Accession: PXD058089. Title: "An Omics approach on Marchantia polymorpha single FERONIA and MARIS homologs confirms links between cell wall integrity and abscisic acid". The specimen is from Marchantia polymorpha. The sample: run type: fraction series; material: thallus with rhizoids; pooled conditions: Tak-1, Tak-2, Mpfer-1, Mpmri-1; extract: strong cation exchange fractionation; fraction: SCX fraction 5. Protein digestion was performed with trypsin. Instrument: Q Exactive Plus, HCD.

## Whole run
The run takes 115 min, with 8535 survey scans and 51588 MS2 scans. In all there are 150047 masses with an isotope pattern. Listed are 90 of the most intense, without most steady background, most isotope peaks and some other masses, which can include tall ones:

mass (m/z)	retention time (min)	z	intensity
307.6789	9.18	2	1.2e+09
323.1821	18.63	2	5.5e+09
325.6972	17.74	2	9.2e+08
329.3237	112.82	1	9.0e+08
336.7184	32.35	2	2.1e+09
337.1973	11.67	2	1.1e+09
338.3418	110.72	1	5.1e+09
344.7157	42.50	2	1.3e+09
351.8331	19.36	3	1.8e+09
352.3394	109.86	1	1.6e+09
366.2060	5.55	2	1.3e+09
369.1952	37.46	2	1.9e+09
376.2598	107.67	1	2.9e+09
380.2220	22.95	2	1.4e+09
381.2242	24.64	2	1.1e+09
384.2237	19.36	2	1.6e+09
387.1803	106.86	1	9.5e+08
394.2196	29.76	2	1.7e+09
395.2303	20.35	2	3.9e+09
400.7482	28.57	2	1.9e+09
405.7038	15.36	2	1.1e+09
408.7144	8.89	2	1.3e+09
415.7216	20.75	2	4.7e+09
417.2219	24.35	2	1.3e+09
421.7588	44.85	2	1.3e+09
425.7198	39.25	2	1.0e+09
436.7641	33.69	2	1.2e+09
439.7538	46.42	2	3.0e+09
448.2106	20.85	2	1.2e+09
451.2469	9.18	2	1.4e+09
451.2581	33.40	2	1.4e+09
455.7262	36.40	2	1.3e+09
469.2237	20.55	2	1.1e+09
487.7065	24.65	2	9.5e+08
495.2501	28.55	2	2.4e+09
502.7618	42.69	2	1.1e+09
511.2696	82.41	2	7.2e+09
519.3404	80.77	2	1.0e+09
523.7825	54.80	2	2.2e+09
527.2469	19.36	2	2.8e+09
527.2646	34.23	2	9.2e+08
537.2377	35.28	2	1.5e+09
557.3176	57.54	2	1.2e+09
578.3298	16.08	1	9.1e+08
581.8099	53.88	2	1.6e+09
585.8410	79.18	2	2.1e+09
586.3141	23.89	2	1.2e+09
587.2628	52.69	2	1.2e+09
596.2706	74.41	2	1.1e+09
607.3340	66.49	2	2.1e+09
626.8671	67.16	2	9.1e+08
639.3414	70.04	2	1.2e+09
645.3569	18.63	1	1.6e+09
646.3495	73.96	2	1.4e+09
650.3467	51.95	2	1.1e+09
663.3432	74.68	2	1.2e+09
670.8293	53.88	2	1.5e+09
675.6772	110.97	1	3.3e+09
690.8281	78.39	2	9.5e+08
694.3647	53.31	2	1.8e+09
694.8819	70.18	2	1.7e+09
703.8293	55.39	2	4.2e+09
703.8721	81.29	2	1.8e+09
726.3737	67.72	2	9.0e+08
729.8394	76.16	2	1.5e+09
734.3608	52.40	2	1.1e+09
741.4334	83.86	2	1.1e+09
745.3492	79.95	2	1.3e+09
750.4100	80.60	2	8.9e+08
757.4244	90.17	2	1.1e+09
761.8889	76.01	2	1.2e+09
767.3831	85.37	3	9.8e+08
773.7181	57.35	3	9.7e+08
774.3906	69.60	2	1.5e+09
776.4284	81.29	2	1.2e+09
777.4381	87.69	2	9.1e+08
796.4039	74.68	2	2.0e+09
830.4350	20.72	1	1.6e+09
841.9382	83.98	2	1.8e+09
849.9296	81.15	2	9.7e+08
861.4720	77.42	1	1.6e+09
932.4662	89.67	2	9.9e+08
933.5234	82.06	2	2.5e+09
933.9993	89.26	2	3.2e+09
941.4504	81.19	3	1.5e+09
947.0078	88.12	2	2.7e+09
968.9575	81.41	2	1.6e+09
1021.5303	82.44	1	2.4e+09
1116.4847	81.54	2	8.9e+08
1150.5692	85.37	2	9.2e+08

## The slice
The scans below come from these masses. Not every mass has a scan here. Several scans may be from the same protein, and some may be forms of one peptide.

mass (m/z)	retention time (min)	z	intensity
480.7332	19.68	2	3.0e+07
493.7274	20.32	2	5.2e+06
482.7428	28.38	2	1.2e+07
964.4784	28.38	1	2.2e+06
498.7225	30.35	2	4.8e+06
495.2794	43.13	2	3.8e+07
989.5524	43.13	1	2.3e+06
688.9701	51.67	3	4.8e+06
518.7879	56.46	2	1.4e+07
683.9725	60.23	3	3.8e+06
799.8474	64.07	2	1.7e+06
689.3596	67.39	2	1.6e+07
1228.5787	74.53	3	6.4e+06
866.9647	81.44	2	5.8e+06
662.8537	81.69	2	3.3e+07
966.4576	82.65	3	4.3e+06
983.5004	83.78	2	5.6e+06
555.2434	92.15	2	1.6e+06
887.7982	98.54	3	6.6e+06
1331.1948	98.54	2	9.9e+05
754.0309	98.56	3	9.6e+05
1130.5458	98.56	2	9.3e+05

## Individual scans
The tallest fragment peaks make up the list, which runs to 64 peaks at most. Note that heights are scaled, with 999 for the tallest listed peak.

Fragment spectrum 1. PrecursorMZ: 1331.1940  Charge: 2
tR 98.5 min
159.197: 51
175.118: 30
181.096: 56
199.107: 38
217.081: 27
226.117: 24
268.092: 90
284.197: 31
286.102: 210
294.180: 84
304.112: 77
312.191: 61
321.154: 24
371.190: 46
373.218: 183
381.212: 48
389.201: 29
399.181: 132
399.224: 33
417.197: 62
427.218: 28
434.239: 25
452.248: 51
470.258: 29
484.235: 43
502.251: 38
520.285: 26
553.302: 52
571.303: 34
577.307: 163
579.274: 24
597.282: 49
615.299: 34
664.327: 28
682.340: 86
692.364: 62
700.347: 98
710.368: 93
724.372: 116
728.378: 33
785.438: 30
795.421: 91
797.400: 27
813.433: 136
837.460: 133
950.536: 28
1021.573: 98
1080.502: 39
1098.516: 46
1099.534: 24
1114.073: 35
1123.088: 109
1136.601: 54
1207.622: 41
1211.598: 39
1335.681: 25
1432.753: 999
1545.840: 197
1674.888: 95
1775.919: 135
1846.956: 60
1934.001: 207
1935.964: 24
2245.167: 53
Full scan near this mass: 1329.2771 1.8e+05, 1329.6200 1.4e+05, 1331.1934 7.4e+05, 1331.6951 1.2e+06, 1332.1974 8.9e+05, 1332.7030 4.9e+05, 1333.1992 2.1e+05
Interpreted peaks:
| m/z | ion |
|---|---|
| 175.118 | y(1)+ |
| 373.218 | y(3)+ |
| 520.285 | y(4)+ |
| 577.307 | y(5)+ |
| 724.372 | y(6)+ |
| 837.460 | y(7)+ |
| 950.536 | y(8)+ |
| 1021.573 | y(9)+ |
| 1136.601 | y(10)+ |
| 1207.622 | y(11)+ |
| 1335.681 | y(12)+ |
| 1432.753 | y(13)+ |
| 1545.840 | y(14)+ |
| 1674.888 | y(15)+ |
| 1775.919 | y(16)+ |
| 1846.956 | y(17)+ |
| 1934.001 | y(18)+ |
| 2245.167 | y(21)+ |
| 1123.088 | y(21)++ |
| 217.081 | b(2)+ |
| 304.112 | b(3)+ |
| 417.197 | b(4)+ |
| 615.299 | b(6)+ |
| 728.378 | b(7)+ |
| 1114.073 | y(21)-H2O++ |
| 286.102 | b(3)-H2O+ |
| 399.181 | b(4)-H2O+ |
| 597.282 | b(6)-H2O+ |
| 710.368 | b(7)-H2O+ |
| 797.400 | b(8)-H2O+ |
| 1098.516 | b(11)-H2O+ |
| 1211.598 | b(12)-H2O+ |
| 389.201 | a(4)+ |
| 181.096 | int PT-H2O |
| 199.107 | int PT |
| 226.117 | int PQ |
| 294.180 | int IPT-H2O |
| 312.191 | int IPT |
| 371.190 | int ADAI |
| 399.224 | int TSIP |
| 470.258 | int PTISA |
| 571.303 | int PTISAT |
Match: DTSIPTISATELPQADAILFGFPTR
Conf.: almost certain

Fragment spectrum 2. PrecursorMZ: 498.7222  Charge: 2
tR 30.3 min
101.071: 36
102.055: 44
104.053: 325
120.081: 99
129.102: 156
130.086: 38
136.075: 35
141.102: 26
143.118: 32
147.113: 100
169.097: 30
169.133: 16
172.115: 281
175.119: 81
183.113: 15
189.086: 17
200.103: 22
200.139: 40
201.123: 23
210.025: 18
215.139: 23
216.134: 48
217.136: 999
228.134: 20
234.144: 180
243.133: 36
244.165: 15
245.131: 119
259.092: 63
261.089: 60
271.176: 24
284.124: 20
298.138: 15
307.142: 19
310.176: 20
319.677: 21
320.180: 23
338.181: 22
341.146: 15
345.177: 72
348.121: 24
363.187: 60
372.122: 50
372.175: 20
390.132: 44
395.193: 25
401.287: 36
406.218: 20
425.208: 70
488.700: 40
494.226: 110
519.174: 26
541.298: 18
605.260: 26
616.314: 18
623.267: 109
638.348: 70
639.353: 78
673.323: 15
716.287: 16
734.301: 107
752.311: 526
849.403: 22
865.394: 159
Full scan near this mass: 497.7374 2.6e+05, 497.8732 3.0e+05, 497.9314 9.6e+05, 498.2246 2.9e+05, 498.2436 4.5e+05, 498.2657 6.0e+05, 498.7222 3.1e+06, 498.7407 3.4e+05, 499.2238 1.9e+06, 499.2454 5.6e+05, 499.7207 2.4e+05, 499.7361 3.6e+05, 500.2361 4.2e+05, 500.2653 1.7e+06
Interpreted peaks:
| m/z | ion |
|---|---|
| 147.113 | y(1)+ |
| 234.144 | y(2)+ |
| 363.187 | y(3)+ |
| 494.226 | y(4)+ |
| 623.267 | y(5)+ |
| 752.311 | y(6)+ |
| 865.394 | y(7)+ |
| 245.131 | b(2)+ |
| 129.102 | y(1)-H2O+ |
| 130.086 | y(1)-NH3+ |
| 216.134 | y(2)-H2O+ |
| 345.177 | y(3)-H2O+ |
| 605.260 | y(5)-H2O+ |
| 734.301 | y(6)-H2O+ |
| 217.136 | a(2)+ |
| 215.139 | int IE-CO |
| 243.133 | int IE |
| 259.092 | int EE |
| 261.089 | int EM |
| 348.121 | int MES |
| 372.122 | int EEM-H2O |
| 372.175 | int IEE |
| 390.132 | int EEM |
| 519.174 | int EEME |
| 102.055 | imm(E) |
| 104.053 | imm(M) |
Match: MIEEMESK
Conf.: almost certain

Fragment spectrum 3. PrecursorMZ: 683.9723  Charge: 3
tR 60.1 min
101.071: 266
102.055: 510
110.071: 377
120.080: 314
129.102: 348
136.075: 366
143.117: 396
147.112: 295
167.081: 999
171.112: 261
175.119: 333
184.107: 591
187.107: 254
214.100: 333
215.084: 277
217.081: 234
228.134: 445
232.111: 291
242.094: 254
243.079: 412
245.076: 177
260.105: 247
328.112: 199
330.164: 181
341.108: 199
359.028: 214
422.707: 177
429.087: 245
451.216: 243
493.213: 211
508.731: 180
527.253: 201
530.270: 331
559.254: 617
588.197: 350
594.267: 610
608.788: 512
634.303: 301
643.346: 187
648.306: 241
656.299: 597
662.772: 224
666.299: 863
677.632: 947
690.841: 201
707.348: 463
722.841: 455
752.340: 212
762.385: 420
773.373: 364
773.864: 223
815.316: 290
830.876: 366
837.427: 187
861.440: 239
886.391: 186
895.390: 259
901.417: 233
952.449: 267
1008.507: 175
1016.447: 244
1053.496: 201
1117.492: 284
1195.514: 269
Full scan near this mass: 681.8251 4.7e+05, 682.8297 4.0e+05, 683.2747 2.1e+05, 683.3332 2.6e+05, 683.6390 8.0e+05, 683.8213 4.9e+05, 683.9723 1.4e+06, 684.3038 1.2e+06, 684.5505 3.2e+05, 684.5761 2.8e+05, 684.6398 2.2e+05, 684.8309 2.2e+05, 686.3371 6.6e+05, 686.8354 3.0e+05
Interpreted peaks:
| m/z | ion |
|---|---|
| 175.119 | y(1)+ |
| 493.213 | y(4)+ |
| 594.267 | y(5)+ |
| 707.348 | y(6)+ |
| 422.707 | y(7)++ |
| 901.417 | y(8)+ |
| 451.216 | y(8)++ |
| 1016.447 | y(9)+ |
| 508.731 | y(9)++ |
| 1117.492 | y(10)+ |
| 559.254 | y(10)++ |
| 608.788 | y(11)++ |
| 666.299 | y(12)++ |
| 722.841 | y(13)++ |
| 773.373 | y(14)++ |
| 830.876 | y(15)++ |
| 895.390 | y(16)++ |
| 260.105 | b(2)+ |
| 643.346 | y(6)-CH4SO+ |
| 837.427 | y(8)-CH4SO+ |
| 952.449 | y(9)-CH4SO+ |
| 1053.496 | y(10)-CH4SO+ |
| 527.253 | y(10)-CH4SO++ |
| 634.303 | y(12)-CH4SO++ |
| 690.841 | y(13)-CH4SO++ |
| 886.391 | y(16)-H2O++ |
| 242.094 | b(2)-H2O+ |
| 243.079 | b(2)-NH3+ |
| 588.197 | b(5)-NH3+ |
| 815.316 | b(7)-H2O+ |
| 662.772 | b(12)-H2O++ |
| 101.071 | a(1)+ |
| 232.111 | a(2)+ |
| 677.632 | prec-H2O+++ |
| 217.081 | int DT |
| 245.076 | int ED |
| 330.164 | int DTL |
| 102.055 | imm(E) |
| 110.071 | imm(H) |
Match: QMEDTLDVTDGHITNM(+15.99)GR as its M+1 isotope
Conf.: almost certain

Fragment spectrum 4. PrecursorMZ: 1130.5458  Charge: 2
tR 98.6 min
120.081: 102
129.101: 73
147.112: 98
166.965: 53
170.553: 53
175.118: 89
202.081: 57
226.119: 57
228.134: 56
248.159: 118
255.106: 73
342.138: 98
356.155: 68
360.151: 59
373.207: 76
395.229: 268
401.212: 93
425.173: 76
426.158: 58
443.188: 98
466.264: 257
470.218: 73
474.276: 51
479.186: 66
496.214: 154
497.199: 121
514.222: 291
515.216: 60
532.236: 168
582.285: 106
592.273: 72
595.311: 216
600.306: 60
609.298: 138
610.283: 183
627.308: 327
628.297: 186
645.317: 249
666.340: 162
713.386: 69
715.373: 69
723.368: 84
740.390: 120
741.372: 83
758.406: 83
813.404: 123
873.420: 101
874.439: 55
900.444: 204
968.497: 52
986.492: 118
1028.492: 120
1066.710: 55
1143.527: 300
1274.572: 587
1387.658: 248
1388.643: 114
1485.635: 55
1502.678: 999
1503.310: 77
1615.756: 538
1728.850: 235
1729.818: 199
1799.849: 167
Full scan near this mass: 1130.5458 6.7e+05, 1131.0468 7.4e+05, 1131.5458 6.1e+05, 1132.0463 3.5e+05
Interpreted peaks:
| m/z | ion |
|---|---|
| 147.112 | y(1)+ |
| 248.159 | y(2)+ |
| 395.229 | y(3)+ |
| 466.264 | y(4)+ |
| 595.311 | y(5)+ |
| 666.340 | y(6)+ |
| 813.404 | y(7)+ |
| 900.444 | y(8)+ |
| 1028.492 | y(9)+ |
| 1143.527 | y(10)+ |
| 1274.572 | y(11)+ |
| 1387.658 | y(12)+ |
| 1502.678 | y(13)+ |
| 1615.756 | y(14)+ |
| 1728.850 | y(15)+ |
| 360.151 | b(4)+ |
| 532.236 | b(6)+ |
| 645.317 | b(7)+ |
| 758.406 | b(8)+ |
| 873.420 | b(9)+ |
| 129.101 | y(1)-H2O+ |
| 1485.635 | y(13)-NH3+ |
| 255.106 | b(3)-H2O+ |
| 342.138 | b(4)-H2O+ |
| 443.188 | b(5)-H2O+ |
| 514.222 | b(6)-H2O+ |
| 515.216 | b(6)-NH3+ |
| 627.308 | b(7)-H2O+ |
| 628.297 | b(7)-NH3+ |
| 740.390 | b(8)-H2O+ |
| 741.372 | b(8)-NH3+ |
| 968.497 | b(10)-H2O+ |
| 202.081 | int NS |
| 373.207 | int STAL |
| 120.081 | imm(F) |
Match: GTNSTALIDIMDQSFAEAFTK
Conf.: almost certain

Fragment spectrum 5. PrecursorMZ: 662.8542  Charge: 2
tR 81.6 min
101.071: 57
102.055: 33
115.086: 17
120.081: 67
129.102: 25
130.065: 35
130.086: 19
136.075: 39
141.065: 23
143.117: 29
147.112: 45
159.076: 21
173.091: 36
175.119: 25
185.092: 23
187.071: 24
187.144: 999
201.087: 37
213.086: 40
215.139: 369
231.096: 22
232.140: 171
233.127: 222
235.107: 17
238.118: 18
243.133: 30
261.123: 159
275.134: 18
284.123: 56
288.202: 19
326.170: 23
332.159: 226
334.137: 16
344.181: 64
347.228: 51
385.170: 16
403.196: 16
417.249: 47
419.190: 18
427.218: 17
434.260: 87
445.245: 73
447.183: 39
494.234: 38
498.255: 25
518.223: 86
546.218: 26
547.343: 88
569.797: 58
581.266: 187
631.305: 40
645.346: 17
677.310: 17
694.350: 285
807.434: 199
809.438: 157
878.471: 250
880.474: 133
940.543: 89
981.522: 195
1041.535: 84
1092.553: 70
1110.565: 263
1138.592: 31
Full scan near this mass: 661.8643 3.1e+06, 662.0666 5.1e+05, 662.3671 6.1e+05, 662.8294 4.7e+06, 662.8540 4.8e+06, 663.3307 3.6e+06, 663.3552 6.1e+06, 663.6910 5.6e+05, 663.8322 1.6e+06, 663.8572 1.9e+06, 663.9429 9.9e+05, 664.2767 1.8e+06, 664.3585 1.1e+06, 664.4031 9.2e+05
Interpreted peaks:
| m/z | ion |
|---|---|
| 147.112 | y(1)+ |
| 347.228 | y(3)+ |
| 434.260 | y(4)+ |
| 547.343 | y(5)+ |
| 809.438 | y(7)+ |
| 880.474 | y(8)+ |
| 981.522 | y(9)+ |
| 1110.565 | y(10)+ |
| 215.139 | b(2)+ |
| 344.181 | b(3)+ |
| 129.102 | y(1)-H2O+ |
| 130.086 | y(1)-NH3+ |
| 645.346 | y(6)-NH3+ |
| 1092.553 | y(10)-H2O+ |
| 326.170 | b(3)-H2O+ |
| 427.218 | b(4)-H2O+ |
| 498.255 | b(5)-H2O+ |
| 187.144 | a(2)+ |
| 173.091 | int TA |
| 213.086 | int ET-H2O |
| 231.096 | int ET |
| 243.133 | int LE |
| 334.137 | int AFD |
| 102.055 | imm(E) |
| 120.081 | imm(F) |
Match: TLETAFDLSSIK
Conf.: almost certain

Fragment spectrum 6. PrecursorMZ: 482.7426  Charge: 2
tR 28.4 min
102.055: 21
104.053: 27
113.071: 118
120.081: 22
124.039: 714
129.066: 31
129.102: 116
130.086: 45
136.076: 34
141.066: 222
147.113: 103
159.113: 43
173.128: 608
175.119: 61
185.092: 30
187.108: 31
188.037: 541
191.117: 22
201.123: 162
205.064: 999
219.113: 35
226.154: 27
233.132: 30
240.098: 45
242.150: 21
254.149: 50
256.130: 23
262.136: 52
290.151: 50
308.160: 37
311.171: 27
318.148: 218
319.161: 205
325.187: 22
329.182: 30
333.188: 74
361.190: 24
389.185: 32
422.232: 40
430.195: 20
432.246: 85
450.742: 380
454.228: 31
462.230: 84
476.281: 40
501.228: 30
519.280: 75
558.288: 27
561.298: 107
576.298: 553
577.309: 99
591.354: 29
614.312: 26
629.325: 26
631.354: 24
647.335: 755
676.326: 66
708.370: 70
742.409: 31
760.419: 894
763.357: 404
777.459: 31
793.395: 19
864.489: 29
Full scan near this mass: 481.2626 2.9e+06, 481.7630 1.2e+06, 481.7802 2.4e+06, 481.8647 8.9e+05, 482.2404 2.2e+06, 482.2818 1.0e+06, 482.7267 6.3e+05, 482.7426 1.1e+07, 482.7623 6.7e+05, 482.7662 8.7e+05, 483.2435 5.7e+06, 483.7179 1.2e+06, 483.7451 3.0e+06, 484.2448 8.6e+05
Interpreted peaks:
| m/z | ion |
|---|---|
| 147.113 | y(1)+ |
| 262.136 | y(2)+ |
| 319.161 | y(3)+ |
| 432.246 | y(4)+ |
| 519.280 | y(5)+ |
| 576.298 | y(6)+ |
| 647.335 | y(7)+ |
| 760.419 | y(8)+ |
| 454.228 | y(9)++ |
| 205.064 | b(2)+ |
| 318.148 | b(3)+ |
| 389.185 | b(4)+ |
| 129.102 | y(1)-H2O+ |
| 130.086 | y(1)-NH3+ |
| 558.288 | y(6)-H2O+ |
| 629.325 | y(7)-H2O+ |
| 742.409 | y(8)-H2O+ |
| 422.232 | y(9)-CH4SO++ |
| 141.066 | b(2)-CH4SO+ |
| 254.149 | b(3)-CH4SO+ |
| 325.187 | b(4)-CH4SO+ |
| 290.151 | a(3)+ |
| 361.190 | a(4)+ |
| 450.742 | prec-CH4SO++ |
| 129.066 | int AG |
| 173.128 | int SL-CO |
| 201.123 | int SL |
| 242.150 | int LAG |
| 329.182 | int LAGS |
| 104.053 | imm(M) |
Match: GM(+15.99)LAGSLGDK
Conf.: almost certain

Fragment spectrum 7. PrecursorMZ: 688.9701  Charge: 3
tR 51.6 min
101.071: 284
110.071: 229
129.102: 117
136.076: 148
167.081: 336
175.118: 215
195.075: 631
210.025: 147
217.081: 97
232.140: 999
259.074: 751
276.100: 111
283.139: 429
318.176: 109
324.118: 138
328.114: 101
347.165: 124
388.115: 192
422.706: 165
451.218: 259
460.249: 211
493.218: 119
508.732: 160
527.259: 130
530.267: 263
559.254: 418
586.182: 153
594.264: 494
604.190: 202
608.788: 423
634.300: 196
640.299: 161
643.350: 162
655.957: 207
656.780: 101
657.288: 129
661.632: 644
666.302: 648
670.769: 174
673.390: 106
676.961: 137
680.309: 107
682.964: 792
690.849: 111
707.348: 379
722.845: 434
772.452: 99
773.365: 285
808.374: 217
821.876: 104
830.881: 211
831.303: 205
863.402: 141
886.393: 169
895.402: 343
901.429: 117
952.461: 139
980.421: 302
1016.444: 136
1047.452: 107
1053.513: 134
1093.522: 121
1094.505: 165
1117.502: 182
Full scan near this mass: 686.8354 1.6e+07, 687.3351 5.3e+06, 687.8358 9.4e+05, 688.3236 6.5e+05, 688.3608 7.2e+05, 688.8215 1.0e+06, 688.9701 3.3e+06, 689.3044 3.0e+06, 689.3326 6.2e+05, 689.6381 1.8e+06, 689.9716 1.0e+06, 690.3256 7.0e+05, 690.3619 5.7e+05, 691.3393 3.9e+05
Interpreted peaks:
| m/z | ion |
|---|---|
| 175.118 | y(1)+ |
| 232.140 | y(2)+ |
| 493.218 | y(4)+ |
| 594.264 | y(5)+ |
| 707.348 | y(6)+ |
| 422.706 | y(7)++ |
| 901.429 | y(8)+ |
| 451.218 | y(8)++ |
| 508.732 | y(9)++ |
| 1117.502 | y(10)+ |
| 559.254 | y(10)++ |
| 608.788 | y(11)++ |
| 666.302 | y(12)++ |
| 722.845 | y(13)++ |
| 773.365 | y(14)++ |
| 830.881 | y(15)++ |
| 895.402 | y(16)++ |
| 276.100 | b(2)+ |
| 530.267 | y(5)-CH4SO+ |
| 643.350 | y(6)-CH4SO+ |
| 952.461 | y(9)-CH4SO+ |
| 527.259 | y(10)-CH4SO++ |
| 634.300 | y(12)-CH4SO++ |
| 690.849 | y(13)-CH4SO++ |
| 821.876 | y(15)-H2O++ |
| 863.402 | y(16)-CH4SO++ |
| 886.393 | y(16)-H2O++ |
| 259.074 | b(2)-NH3+ |
| 388.115 | b(3)-NH3+ |
| 604.190 | b(5)-NH3+ |
| 670.769 | b(12)-H2O++ |
| 101.071 | a(1)+ |
| 682.964 | prec-H2O+++ |
| 217.081 | int DT |
| 110.071 | imm(H) |
Match: QM(+15.99)EDTLDVTDGHITNM(+15.99)GR
Conf.: almost certain

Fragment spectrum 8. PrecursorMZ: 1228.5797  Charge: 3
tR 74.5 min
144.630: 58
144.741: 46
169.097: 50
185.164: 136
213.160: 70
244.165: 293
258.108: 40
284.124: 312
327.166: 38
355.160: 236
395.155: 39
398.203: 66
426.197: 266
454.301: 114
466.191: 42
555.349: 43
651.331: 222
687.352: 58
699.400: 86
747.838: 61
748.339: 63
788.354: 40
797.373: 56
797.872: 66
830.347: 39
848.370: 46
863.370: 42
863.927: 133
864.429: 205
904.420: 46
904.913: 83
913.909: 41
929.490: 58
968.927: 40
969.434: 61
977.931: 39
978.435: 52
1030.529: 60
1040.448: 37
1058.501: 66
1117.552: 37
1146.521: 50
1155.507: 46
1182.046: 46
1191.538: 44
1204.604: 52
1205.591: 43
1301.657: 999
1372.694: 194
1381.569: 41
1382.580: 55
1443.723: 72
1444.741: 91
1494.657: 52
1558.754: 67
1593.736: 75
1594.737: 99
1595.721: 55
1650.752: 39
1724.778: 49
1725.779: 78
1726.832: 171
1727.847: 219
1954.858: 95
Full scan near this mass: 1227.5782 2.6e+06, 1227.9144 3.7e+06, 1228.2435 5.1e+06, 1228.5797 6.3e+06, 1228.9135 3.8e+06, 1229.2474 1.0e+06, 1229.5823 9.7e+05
Interpreted peaks:
| m/z | ion |
|---|---|
| 244.165 | y(2)+ |
| 454.301 | y(4)+ |
| 555.349 | y(5)+ |
| 699.400 | y(7)+ |
| 929.490 | y(9)+ |
| 1204.604 | y(12)+ |
| 1301.657 | y(13)+ |
| 651.331 | y(13)++ |
| 1372.694 | y(14)+ |
| 1443.723 | y(15)+ |
| 1558.754 | y(16)+ |
| 1726.832 | y(18)+ |
| 863.927 | y(18)++ |
| 213.160 | b(2)+ |
| 1494.657 | b(13)+ |
| 747.838 | b(13)++ |
| 1593.736 | b(14)+ |
| 797.373 | b(14)++ |
| 1724.778 | b(15)+ |
| 1954.858 | b(17)+ |
| 977.931 | b(17)++ |
| 1725.779 | y(33)-H2O++ |
| 968.927 | b(17)-H2O++ |
| 185.164 | a(2)+ |
| 169.097 | int PA |
| 258.108 | int EQ |
| 284.124 | int PAD |
| 327.166 | int AAPS |
| 355.160 | int PADA |
| 426.197 | int PADAA |
| 748.339 | b(13)++ M+1 |
| 797.872 | b(14)++ M+1 |
| 864.429 | y(18)++ M+1 |
| 969.434 | b(17)-H2O++ M+1 |
| 978.435 | b(17)++ M+1 |
| 1594.737 | b(14)+ M+1 |
| 1727.847 | y(18)+ M+1 |
Match: LVGENEEQTVHEEVMTEPADAAPSSTTEGSTPIPK as its M+3 isotope
Conf.: almost certain

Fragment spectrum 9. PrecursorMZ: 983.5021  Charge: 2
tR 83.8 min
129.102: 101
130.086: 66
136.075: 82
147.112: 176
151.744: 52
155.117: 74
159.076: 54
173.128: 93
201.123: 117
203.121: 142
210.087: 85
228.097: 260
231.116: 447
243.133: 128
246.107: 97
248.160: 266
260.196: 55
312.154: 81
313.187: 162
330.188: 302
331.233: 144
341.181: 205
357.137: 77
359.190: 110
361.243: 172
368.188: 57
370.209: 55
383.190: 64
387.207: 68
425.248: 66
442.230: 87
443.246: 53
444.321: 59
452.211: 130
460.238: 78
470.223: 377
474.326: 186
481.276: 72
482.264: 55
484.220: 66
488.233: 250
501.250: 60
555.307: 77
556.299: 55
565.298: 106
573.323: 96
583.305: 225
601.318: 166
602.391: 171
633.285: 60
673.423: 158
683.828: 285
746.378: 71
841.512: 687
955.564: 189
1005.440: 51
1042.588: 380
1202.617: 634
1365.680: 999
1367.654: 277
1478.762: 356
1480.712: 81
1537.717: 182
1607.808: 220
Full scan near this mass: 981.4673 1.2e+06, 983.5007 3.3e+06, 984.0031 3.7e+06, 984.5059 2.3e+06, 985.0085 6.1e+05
Interpreted peaks:
| m/z | ion |
|---|---|
| 147.112 | y(1)+ |
| 248.160 | y(2)+ |
| 361.243 | y(3)+ |
| 474.326 | y(4)+ |
| 602.391 | y(5)+ |
| 673.423 | y(6)+ |
| 841.512 | y(8)+ |
| 1042.588 | y(10)+ |
| 1202.617 | y(11)+ |
| 1365.680 | y(12)+ |
| 1478.762 | y(13)+ |
| 1607.808 | y(14)+ |
| 159.076 | b(2)+ |
| 246.107 | b(3)+ |
| 359.190 | b(4)+ |
| 488.233 | b(5)+ |
| 601.318 | b(6)+ |
| 129.102 | y(1)-H2O+ |
| 130.086 | y(1)-NH3+ |
| 228.097 | b(3)-H2O+ |
| 341.181 | b(4)-H2O+ |
| 470.223 | b(5)-H2O+ |
| 583.305 | b(6)-H2O+ |
| 746.378 | b(7)-H2O+ |
| 460.238 | a(5)+ |
| 573.323 | a(6)+ |
| 173.128 | int SI-CO |
| 201.123 | int SI |
| 243.133 | int IE |
| 313.187 | int AQL |
| 443.246 | int SIEI |
| 481.276 | int PAAQL |
| 136.075 | imm(Y) |
Match: GTSIEIYC(+57.02)SNPAAQLLTK
Conf.: almost certain

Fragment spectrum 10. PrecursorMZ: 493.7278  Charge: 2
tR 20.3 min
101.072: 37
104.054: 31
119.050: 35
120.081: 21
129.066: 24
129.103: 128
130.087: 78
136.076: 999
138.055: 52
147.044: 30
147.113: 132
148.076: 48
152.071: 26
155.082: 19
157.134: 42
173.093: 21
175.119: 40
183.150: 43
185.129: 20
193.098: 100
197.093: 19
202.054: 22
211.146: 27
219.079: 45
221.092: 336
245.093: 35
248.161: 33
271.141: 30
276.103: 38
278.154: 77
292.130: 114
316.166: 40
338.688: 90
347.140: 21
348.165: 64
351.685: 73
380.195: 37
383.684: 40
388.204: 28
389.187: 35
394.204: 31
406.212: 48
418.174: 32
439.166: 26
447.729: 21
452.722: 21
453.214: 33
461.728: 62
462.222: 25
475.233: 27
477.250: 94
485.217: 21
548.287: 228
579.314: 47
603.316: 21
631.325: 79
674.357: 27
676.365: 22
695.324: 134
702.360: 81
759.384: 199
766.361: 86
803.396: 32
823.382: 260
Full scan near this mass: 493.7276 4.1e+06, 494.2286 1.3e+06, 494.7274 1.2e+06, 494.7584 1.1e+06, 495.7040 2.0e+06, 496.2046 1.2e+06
Interpreted peaks:
| m/z | ion |
|---|---|
| 147.113 | y(1)+ |
| 278.154 | y(2)+ |
| 406.212 | y(3)+ |
| 477.250 | y(4)+ |
| 548.287 | y(5)+ |
| 695.324 | y(6)+ |
| 348.165 | y(6)++ |
| 766.361 | y(7)+ |
| 383.684 | y(7)++ |
| 823.382 | y(8)+ |
| 221.092 | b(2)+ |
| 292.130 | b(3)+ |
| 439.166 | b(4)+ |
| 129.103 | y(1)-H2O+ |
| 130.087 | y(1)-NH3+ |
| 388.204 | y(3)-H2O+ |
| 389.187 | y(3)-NH3+ |
| 631.325 | y(6)-CH4SO+ |
| 316.166 | y(6)-CH4SO++ |
| 702.360 | y(7)-CH4SO+ |
| 351.685 | y(7)-CH4SO++ |
| 759.384 | y(8)-CH4SO+ |
| 193.098 | a(2)+ |
| 461.728 | prec-CH4SO++ |
| 485.217 | prec-NH3++ |
| 129.066 | int GA |
| 219.079 | int AM(+15.99) |
| 271.141 | int AAQ |
| 276.103 | int GAM(+15.99) |
| 347.140 | int GAM(+15.99)A |
| 418.174 | int M(+15.99)AAQ |
| 101.072 | imm(Q) |
| 104.054 | imm(M) |
| 136.076 | imm(Y) |
Match: YGAM(+15.99)AAQMK
Conf.: almost certain

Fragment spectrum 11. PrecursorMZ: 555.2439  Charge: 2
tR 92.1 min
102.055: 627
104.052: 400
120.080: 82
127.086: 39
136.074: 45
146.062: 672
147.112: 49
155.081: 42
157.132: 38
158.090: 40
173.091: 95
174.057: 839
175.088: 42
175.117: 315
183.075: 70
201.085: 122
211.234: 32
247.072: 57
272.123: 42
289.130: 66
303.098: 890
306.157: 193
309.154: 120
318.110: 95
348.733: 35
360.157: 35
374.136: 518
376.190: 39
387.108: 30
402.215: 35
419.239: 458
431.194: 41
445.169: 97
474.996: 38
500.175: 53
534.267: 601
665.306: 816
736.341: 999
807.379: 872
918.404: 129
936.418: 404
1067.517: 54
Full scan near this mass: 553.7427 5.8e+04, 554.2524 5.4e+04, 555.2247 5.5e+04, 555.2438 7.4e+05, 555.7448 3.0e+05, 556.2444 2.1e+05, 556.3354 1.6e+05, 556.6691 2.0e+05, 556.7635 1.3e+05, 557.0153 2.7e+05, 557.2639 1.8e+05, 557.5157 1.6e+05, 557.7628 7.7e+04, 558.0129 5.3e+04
Interpreted peaks:
| m/z | ion |
|---|---|
| 175.117 | y(1)+ |
| 306.157 | y(2)+ |
| 419.239 | y(3)+ |
| 534.267 | y(4)+ |
| 665.306 | y(5)+ |
| 736.341 | y(6)+ |
| 807.379 | y(7)+ |
| 936.418 | y(8)+ |
| 174.057 | b(1)+ |
| 303.098 | b(2)+ |
| 374.136 | b(3)+ |
| 445.169 | b(4)+ |
| 158.090 | y(1)-NH3+ |
| 289.130 | y(2)-NH3+ |
| 402.215 | y(3)-NH3+ |
| 918.404 | y(8)-H2O+ |
| 146.062 | a(1)+ |
| 173.091 | int EA-CO |
| 183.075 | int EA-H2O |
| 201.085 | int EA |
| 247.072 | int MD |
| 272.123 | int EAA |
| 318.110 | int AMD |
| 360.157 | int MDL |
| 431.194 | int AMDL |
| 102.055 | imm(E) |
| 104.052 | imm(M) |
Match: (+42.01)-MEAAMDLMR
Conf.: almost certain

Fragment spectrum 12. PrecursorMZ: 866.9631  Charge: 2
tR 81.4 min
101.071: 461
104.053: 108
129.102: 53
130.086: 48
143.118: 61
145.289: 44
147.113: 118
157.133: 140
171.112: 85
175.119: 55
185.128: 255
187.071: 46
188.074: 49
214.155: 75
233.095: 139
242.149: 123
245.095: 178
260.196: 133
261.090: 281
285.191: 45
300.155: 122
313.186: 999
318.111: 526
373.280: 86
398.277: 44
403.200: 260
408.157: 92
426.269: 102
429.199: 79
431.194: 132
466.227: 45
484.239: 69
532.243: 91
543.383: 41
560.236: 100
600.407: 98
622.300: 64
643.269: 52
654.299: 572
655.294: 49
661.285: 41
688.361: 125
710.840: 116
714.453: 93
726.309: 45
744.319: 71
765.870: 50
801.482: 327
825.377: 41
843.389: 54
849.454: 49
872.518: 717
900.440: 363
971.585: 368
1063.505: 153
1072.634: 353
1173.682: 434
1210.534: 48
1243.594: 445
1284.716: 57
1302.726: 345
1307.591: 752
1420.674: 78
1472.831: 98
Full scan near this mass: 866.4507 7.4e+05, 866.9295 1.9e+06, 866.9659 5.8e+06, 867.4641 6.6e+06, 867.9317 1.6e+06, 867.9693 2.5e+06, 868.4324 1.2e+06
Interpreted peaks:
| m/z | ion |
|---|---|
| 147.113 | y(1)+ |
| 260.196 | y(2)+ |
| 373.280 | y(3)+ |
| 543.383 | y(5)+ |
| 600.407 | y(6)+ |
| 714.453 | y(7)+ |
| 801.482 | y(8)+ |
| 872.518 | y(9)+ |
| 971.585 | y(10)+ |
| 1072.634 | y(11)+ |
| 1173.682 | y(12)+ |
| 1302.726 | y(13)+ |
| 1472.831 | y(15)+ |
| 261.090 | b(2)+ |
| 318.111 | b(3)+ |
| 431.194 | b(4)+ |
| 560.236 | b(5)+ |
| 661.285 | b(6)+ |
| 129.102 | y(1)-H2O+ |
| 130.086 | y(1)-NH3+ |
| 1284.716 | y(13)-H2O+ |
| 643.269 | b(6)-H2O+ |
| 744.319 | b(7)-H2O+ |
| 843.389 | b(8)-H2O+ |
| 233.095 | a(2)+ |
| 403.200 | a(4)+ |
| 532.243 | a(5)+ |
| 143.118 | int GL-CO |
| 171.112 | int GL |
| 187.071 | int EG |
| 300.155 | int EGL |
| 429.199 | int EGLE |
| 104.053 | imm(M) |
Match: MEGLETTVASNGGLILK
Conf.: almost certain

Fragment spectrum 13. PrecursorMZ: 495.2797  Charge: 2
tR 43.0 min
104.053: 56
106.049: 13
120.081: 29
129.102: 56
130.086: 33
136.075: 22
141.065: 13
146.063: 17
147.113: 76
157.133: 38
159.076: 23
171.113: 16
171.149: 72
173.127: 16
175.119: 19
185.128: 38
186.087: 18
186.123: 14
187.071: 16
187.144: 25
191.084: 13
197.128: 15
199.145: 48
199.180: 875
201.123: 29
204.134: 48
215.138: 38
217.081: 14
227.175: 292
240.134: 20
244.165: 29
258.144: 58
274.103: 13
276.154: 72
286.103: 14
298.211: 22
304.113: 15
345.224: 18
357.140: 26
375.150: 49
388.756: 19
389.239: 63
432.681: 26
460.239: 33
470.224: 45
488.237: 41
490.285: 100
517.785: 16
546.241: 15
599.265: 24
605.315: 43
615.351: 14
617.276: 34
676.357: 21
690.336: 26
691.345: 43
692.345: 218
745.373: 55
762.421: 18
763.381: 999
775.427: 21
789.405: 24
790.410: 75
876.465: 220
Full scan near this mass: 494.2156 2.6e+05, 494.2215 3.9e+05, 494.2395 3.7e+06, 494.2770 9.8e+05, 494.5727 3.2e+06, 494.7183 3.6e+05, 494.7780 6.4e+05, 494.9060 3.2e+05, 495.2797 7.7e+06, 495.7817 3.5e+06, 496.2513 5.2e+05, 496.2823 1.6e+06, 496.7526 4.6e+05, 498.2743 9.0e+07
Interpreted peaks:
| m/z | ion |
|---|---|
| 147.113 | y(1)+ |
| 276.154 | y(2)+ |
| 389.239 | y(3)+ |
| 490.285 | y(4)+ |
| 605.315 | y(5)+ |
| 692.345 | y(6)+ |
| 763.381 | y(7)+ |
| 876.465 | y(8)+ |
| 227.175 | b(2)+ |
| 298.211 | b(3)+ |
| 129.102 | y(1)-H2O+ |
| 130.086 | y(1)-NH3+ |
| 258.144 | y(2)-H2O+ |
| 745.373 | y(7)-H2O+ |
| 199.180 | a(2)+ |
| 141.065 | int AS-H2O |
| 157.133 | int LA-CO |
| 159.076 | int AS |
| 185.128 | int LA |
| 187.144 | int TL-CO |
| 197.128 | int TL-H2O |
| 215.138 | int TL |
| 217.081 | int DT |
| 274.103 | int ASD |
| 286.103 | int SDT-H2O |
| 304.113 | int SDT |
| 375.150 | int ASDT |
Match: LLASDTLEK
Conf.: almost certain

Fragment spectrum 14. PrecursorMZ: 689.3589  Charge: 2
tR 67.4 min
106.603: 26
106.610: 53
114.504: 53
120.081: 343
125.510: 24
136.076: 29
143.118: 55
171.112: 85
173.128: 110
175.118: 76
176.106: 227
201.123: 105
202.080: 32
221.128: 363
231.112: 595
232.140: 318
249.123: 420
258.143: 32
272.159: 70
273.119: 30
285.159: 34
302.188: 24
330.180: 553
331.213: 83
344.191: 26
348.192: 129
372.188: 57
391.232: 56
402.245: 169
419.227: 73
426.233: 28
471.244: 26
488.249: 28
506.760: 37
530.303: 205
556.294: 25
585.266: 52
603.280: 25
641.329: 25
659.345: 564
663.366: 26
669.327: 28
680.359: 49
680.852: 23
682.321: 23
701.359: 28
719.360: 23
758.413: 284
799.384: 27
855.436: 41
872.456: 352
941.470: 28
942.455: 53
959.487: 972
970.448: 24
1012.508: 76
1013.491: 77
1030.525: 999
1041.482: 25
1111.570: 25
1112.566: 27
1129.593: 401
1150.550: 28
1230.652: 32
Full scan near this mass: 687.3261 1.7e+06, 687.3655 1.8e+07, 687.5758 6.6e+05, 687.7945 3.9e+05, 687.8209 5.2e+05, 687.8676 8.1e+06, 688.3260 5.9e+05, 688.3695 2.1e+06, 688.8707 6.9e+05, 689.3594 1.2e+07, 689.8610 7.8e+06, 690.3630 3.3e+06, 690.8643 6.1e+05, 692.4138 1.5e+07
Interpreted peaks:
| m/z | ion |
|---|---|
| 175.118 | y(1)+ |
| 232.140 | y(2)+ |
| 402.245 | y(4)+ |
| 530.303 | y(5)+ |
| 659.345 | y(6)+ |
| 330.180 | y(6)++ |
| 758.413 | y(7)+ |
| 872.456 | y(8)+ |
| 959.487 | y(9)+ |
| 1030.525 | y(10)+ |
| 1129.593 | y(11)+ |
| 249.123 | b(2)+ |
| 348.192 | b(3)+ |
| 419.227 | b(4)+ |
| 641.329 | y(6)-H2O+ |
| 855.436 | y(8)-NH3+ |
| 941.470 | y(9)-H2O+ |
| 942.455 | y(9)-NH3+ |
| 471.244 | y(9)-H2O++ |
| 1012.508 | y(10)-H2O+ |
| 1013.491 | y(10)-NH3+ |
| 506.760 | y(10)-H2O++ |
| 1112.566 | y(11)-NH3+ |
| 556.294 | y(11)-H2O++ |
| 231.112 | b(2)-H2O+ |
| 488.249 | b(5)-H2O+ |
| 603.280 | b(6)-NH3+ |
| 701.359 | b(7)-H2O+ |
| 221.128 | a(2)+ |
| 391.232 | a(4)+ |
| 680.359 | prec-H2O++ |
| 143.118 | int VA-CO |
| 171.112 | int VA |
| 173.128 | int TV-CO |
| 201.123 | int TV |
| 202.080 | int SN |
| 258.143 | int VAS |
| 272.159 | int TVA |
| 273.119 | int ASN |
| 372.188 | int VASN |
| 120.081 | imm(F) |
Match: FTVASNVEQAVGR
Conf.: almost certain

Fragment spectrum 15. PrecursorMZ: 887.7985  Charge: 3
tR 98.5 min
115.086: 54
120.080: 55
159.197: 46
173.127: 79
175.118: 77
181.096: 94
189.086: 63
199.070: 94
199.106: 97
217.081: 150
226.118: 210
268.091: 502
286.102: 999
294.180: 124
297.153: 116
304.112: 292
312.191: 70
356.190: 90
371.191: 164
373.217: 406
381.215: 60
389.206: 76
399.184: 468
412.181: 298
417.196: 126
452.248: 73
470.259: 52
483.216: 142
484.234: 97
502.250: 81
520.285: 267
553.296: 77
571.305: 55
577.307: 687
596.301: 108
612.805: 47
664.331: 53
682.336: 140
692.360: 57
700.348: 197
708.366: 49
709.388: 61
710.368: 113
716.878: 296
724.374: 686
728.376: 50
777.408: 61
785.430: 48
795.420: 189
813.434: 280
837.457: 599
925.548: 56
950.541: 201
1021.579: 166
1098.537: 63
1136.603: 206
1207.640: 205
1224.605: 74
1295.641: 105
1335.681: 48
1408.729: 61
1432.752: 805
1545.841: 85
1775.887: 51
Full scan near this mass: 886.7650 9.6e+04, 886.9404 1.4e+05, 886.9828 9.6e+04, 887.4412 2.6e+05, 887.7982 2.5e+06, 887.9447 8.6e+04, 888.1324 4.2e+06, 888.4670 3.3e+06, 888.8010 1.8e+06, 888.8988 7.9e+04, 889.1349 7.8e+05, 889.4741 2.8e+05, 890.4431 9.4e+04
The same neutral mass as scan 1, in a different charge state and at about the same time. The peaks in common include scan 1's y(6)+, y(7)+, y(8)+, y(9)+, y(10)+, y(11)+, y(13)+ and y(14)+.
Interpreted peaks:
| m/z | ion |
|---|---|
| 175.118 | y(1)+ |
| 373.217 | y(3)+ |
| 520.285 | y(4)+ |
| 577.307 | y(5)+ |
| 724.374 | y(6)+ |
| 837.457 | y(7)+ |
| 950.541 | y(8)+ |
| 1021.579 | y(9)+ |
| 1136.603 | y(10)+ |
| 1207.640 | y(11)+ |
| 1432.752 | y(13)+ |
| 716.878 | y(13)++ |
| 1545.841 | y(14)+ |
| 217.081 | b(2)+ |
| 304.112 | b(3)+ |
| 417.196 | b(4)+ |
| 728.376 | b(7)+ |
| 356.190 | y(3)-NH3+ |
| 708.366 | y(13)-NH3++ |
| 199.070 | b(2)-H2O+ |
| 286.102 | b(3)-H2O+ |
| 399.184 | b(4)-H2O+ |
| 710.368 | b(7)-H2O+ |
| 189.086 | a(2)+ |
| 181.096 | int PT-H2O |
| 199.106 | int PT |
| 226.118 | int PQ |
| 294.180 | int IPT-H2O |
| 297.153 | int PQA |
| 312.191 | int IPT |
| 371.191 | int ADAI |
| 412.181 | int PQAD |
| 470.259 | int PTISA |
| 483.216 | int PQADA |
| 571.305 | int PTISAT |
| 596.301 | int PQADAI |
| 120.080 | imm(F) |
Match: DTSIPTISATELPQADAILFGFPTR
Conf.: almost certain

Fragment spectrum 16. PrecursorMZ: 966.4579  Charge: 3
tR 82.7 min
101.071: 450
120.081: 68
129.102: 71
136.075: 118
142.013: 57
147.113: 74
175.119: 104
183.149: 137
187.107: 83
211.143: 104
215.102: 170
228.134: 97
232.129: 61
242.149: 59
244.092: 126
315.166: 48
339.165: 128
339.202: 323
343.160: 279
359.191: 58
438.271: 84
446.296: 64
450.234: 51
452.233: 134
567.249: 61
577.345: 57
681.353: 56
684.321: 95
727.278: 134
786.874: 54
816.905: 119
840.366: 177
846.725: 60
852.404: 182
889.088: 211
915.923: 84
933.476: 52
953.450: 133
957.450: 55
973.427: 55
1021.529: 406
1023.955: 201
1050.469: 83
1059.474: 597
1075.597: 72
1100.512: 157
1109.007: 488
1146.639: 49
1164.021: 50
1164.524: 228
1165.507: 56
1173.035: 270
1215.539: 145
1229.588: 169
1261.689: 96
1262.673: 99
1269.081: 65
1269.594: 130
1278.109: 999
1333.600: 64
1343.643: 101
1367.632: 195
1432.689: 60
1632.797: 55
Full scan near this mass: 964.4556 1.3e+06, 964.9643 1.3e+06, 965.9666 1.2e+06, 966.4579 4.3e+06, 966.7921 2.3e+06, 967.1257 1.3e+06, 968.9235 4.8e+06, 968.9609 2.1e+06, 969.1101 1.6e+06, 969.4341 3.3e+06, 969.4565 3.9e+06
Interpreted peaks:
| m/z | ion |
|---|---|
| 175.119 | y(1)+ |
| 567.249 | y(4)+ |
| 727.278 | y(5)+ |
| 840.366 | y(6)+ |
| 953.450 | y(7)+ |
| 1100.512 | y(8)+ |
| 1215.539 | y(9)+ |
| 1343.643 | y(10)+ |
| 786.874 | y(12)++ |
| 915.923 | y(14)++ |
| 973.427 | y(15)++ |
| 1023.955 | y(16)++ |
| 1059.474 | y(17)++ |
| 1109.007 | y(18)++ |
| 1173.035 | y(19)++ |
| 1229.588 | y(20)++ |
| 1278.109 | y(21)++ |
| 852.404 | y(21)+++ |
| 215.102 | b(2)+ |
| 343.160 | b(3)+ |
| 681.353 | b(6)+ |
| 1050.469 | y(17)-H2O++ |
| 1164.021 | y(19)-H2O++ |
| 1164.524 | y(19)-NH3++ |
| 1269.081 | y(21)-H2O++ |
| 1269.594 | y(21)-NH3++ |
| 1333.600 | y(22)-NH3++ |
| 187.107 | a(2)+ |
| 315.166 | a(3)+ |
| 183.149 | int PL-CO |
| 211.143 | int PL |
| 228.134 | int QV |
| 242.149 | int LQ |
| 244.092 | int DQ |
| 339.202 | int QPL |
| 438.271 | int PLQV |
| 101.071 | imm(Q) |
| 120.081 | imm(F) |
| 136.075 | imm(Y) |
Match: VDQPLQVATDEETQKDFLLC(+57.02)DYNR
Conf.: almost certain

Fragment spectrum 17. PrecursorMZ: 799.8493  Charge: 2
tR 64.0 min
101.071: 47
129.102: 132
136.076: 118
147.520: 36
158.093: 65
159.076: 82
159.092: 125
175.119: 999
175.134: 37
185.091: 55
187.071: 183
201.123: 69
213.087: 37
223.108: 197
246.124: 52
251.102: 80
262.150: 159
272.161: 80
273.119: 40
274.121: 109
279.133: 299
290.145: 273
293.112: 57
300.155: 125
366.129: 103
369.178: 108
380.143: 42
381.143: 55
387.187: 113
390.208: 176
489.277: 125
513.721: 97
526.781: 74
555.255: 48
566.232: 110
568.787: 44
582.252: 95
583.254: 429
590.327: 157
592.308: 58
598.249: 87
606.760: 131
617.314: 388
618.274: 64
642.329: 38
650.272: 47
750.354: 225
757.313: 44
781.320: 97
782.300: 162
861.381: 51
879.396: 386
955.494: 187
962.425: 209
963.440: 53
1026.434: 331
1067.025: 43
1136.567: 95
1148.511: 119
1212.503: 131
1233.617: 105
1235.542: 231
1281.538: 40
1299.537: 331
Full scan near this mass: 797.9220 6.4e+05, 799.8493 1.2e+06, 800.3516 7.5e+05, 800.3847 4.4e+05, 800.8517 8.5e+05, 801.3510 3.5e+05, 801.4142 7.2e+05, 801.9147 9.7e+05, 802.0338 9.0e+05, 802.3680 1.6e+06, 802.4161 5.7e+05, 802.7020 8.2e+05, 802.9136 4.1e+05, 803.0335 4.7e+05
Interpreted peaks:
| m/z | ion |
|---|---|
| 175.119 | y(1)+ |
| 262.150 | y(2)+ |
| 390.208 | y(3)+ |
| 489.277 | y(4)+ |
| 590.327 | y(5)+ |
| 750.354 | y(6)+ |
| 879.396 | y(7)+ |
| 1026.434 | y(8)+ |
| 513.721 | y(8)++ |
| 1212.503 | y(9)+ |
| 606.760 | y(9)++ |
| 1299.537 | y(10)+ |
| 650.272 | y(10)++ |
| 187.071 | b(2)+ |
| 300.155 | b(3)+ |
| 387.187 | b(4)+ |
| 158.093 | y(1)-NH3+ |
| 861.381 | y(7)-H2O+ |
| 1148.511 | y(9)-CH4SO+ |
| 598.249 | y(9)-NH3++ |
| 1235.542 | y(10)-CH4SO+ |
| 1281.538 | y(10)-H2O+ |
| 618.274 | y(10)-CH4SO++ |
| 369.178 | b(4)-H2O+ |
| 555.255 | b(5)-H2O+ |
| 159.076 | a(2)+ |
| 272.161 | a(3)+ |
| 201.123 | int IS |
| 246.124 | int SW-CO |
| 274.121 | int SW |
| 101.071 | imm(Q) |
| 159.092 | imm(W) |
Match: DAISWM(+15.99)EC(+57.02)TVQSR
Conf.: almost certain

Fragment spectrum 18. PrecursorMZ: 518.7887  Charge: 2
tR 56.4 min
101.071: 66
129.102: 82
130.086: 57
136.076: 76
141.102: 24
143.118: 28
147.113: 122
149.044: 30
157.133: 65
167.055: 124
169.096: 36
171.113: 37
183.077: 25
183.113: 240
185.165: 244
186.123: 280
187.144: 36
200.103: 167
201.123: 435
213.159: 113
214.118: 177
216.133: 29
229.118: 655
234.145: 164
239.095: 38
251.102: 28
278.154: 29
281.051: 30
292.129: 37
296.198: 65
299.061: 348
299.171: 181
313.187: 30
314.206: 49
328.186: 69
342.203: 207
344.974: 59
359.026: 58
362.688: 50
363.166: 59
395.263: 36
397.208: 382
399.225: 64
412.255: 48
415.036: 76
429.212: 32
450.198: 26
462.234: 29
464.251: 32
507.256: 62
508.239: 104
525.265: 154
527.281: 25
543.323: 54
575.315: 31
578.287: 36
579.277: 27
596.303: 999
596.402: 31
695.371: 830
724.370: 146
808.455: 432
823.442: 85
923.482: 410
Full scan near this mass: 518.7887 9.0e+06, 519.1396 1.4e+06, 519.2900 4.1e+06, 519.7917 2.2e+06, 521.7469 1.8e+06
Interpreted peaks:
| m/z | ion |
|---|---|
| 147.113 | y(1)+ |
| 234.145 | y(2)+ |
| 397.208 | y(3)+ |
| 525.265 | y(4)+ |
| 596.303 | y(5)+ |
| 695.371 | y(6)+ |
| 808.455 | y(7)+ |
| 923.482 | y(8)+ |
| 229.118 | b(2)+ |
| 342.203 | b(3)+ |
| 129.102 | y(1)-H2O+ |
| 130.086 | y(1)-NH3+ |
| 216.133 | y(2)-H2O+ |
| 507.256 | y(4)-H2O+ |
| 508.239 | y(4)-NH3+ |
| 578.287 | y(5)-H2O+ |
| 579.277 | y(5)-NH3+ |
| 201.123 | a(2)+ |
| 314.206 | a(3)+ |
| 143.118 | int VA-CO |
| 171.113 | int VA |
| 185.165 | int IV-CO |
| 200.103 | int AQ |
| 213.159 | int IV |
| 251.102 | int YS |
| 292.129 | int QY |
| 299.171 | int VAQ |
| 328.186 | int DIV |
| 363.166 | int AQY |
| 399.225 | int DIVA |
| 412.255 | int IVAQ |
| 450.198 | int AQYS |
| 462.234 | int VAQY |
| 101.071 | imm(Q) |
| 136.076 | imm(Y) |
Match: LDIVAQYSK
Conf.: almost certain

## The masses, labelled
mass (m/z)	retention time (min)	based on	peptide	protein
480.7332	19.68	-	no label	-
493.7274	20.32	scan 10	YGAM(+15.99)AAQMK	NAD(P)H dehydrogenase (quinone) (A0A176WKF2)
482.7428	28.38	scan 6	GM(+15.99)LAGSLGDK	Flavodoxin-like domain-containing protein (A0A176VWM7)
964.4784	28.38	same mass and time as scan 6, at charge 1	GM(+15.99)LAGSLGDK	Flavodoxin-like domain-containing protein (A0A176VWM7)
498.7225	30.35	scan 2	MIEEMESK	F-actin-capping protein subunit beta (A0A176WTL7)
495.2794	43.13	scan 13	LLASDTLEK	Flavodoxin-like domain-containing protein (A0A176VWM7)
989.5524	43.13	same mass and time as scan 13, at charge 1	LLASDTLEK	Flavodoxin-like domain-containing protein (A0A176VWM7)
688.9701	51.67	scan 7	QM(+15.99)EDTLDVTDGHITNM(+15.99)GR	F-actin-capping protein subunit beta (A0A176WTL7)
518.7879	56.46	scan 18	LDIVAQYSK	Flavodoxin-like domain-containing protein (A0A176VWM7)
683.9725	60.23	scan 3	QMEDTLDVTDGHITNM(+15.99)GR as its M+1 isotope	F-actin-capping protein subunit beta (A0A176WTL7)
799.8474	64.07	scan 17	DAISWM(+15.99)EC(+57.02)TVQSR	Flavodoxin-like domain-containing protein (A0A176VWM7)
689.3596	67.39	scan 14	FTVASNVEQAVGR	Flavodoxin-like domain-containing protein (A0A176VWM7)
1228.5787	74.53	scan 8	LVGENEEQTVHEEVMTEPADAAPSSTTEGSTPIPK as its M+3 isotope	NAD(P)H dehydrogenase (quinone) (A0A176WKF2)
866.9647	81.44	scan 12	MEGLETTVASNGGLILK	Flavodoxin-like domain-containing protein (A0A176VWM7)
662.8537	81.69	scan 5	TLETAFDLSSIK	Flavodoxin-like domain-containing protein (A0A176VWM7)
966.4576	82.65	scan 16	VDQPLQVATDEETQKDFLLC(+57.02)DYNR	F-actin-capping protein subunit beta (A0A176WTL7)
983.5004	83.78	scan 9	GTSIEIYC(+57.02)SNPAAQLLTK	Flavodoxin-like domain-containing protein (A0A176VWM7)
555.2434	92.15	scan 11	(+42.01)-MEAAMDLMR	F-actin-capping protein subunit beta (A0A176WTL7)
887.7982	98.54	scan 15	DTSIPTISATELPQADAILFGFPTR	NAD(P)H dehydrogenase (quinone) (A0A176WKF2)
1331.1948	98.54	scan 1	DTSIPTISATELPQADAILFGFPTR	NAD(P)H dehydrogenase (quinone) (A0A176WKF2)
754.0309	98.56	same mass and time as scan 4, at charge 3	GTNSTALIDIMDQSFAEAFTK	Flavodoxin-like domain-containing protein (A0A176VWM7)
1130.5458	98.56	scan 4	GTNSTALIDIMDQSFAEAFTK	Flavodoxin-like domain-containing protein (A0A176VWM7)

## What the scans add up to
- Scans 1, 8, 10 and 15: 3 peptides of NAD(P)H dehydrogenase (quinone) (AXG93_1913s1930, A0A176WKF2). These scans cover residues 32-66 and 127-160 of its 273 residues.
- Scans 2, 3, 7, 11 and 16: 4 peptides of F-actin-capping protein subunit beta (AXG93_1356s1260, A0A176WTL7). These scans cover residues 1-9, 38-61 and 199-224 of its 274 residues.
- Scans 4, 5, 6, 9, 12, 13, 14, 17 and 18: 9 peptides of Flavodoxin-like domain-containing protein (AXG93_1052s1090, A0A176VWM7). These scans cover residues 158-190, 216-242, 336-344, 378-387, 603-615 and 697-726 of its 762 residues.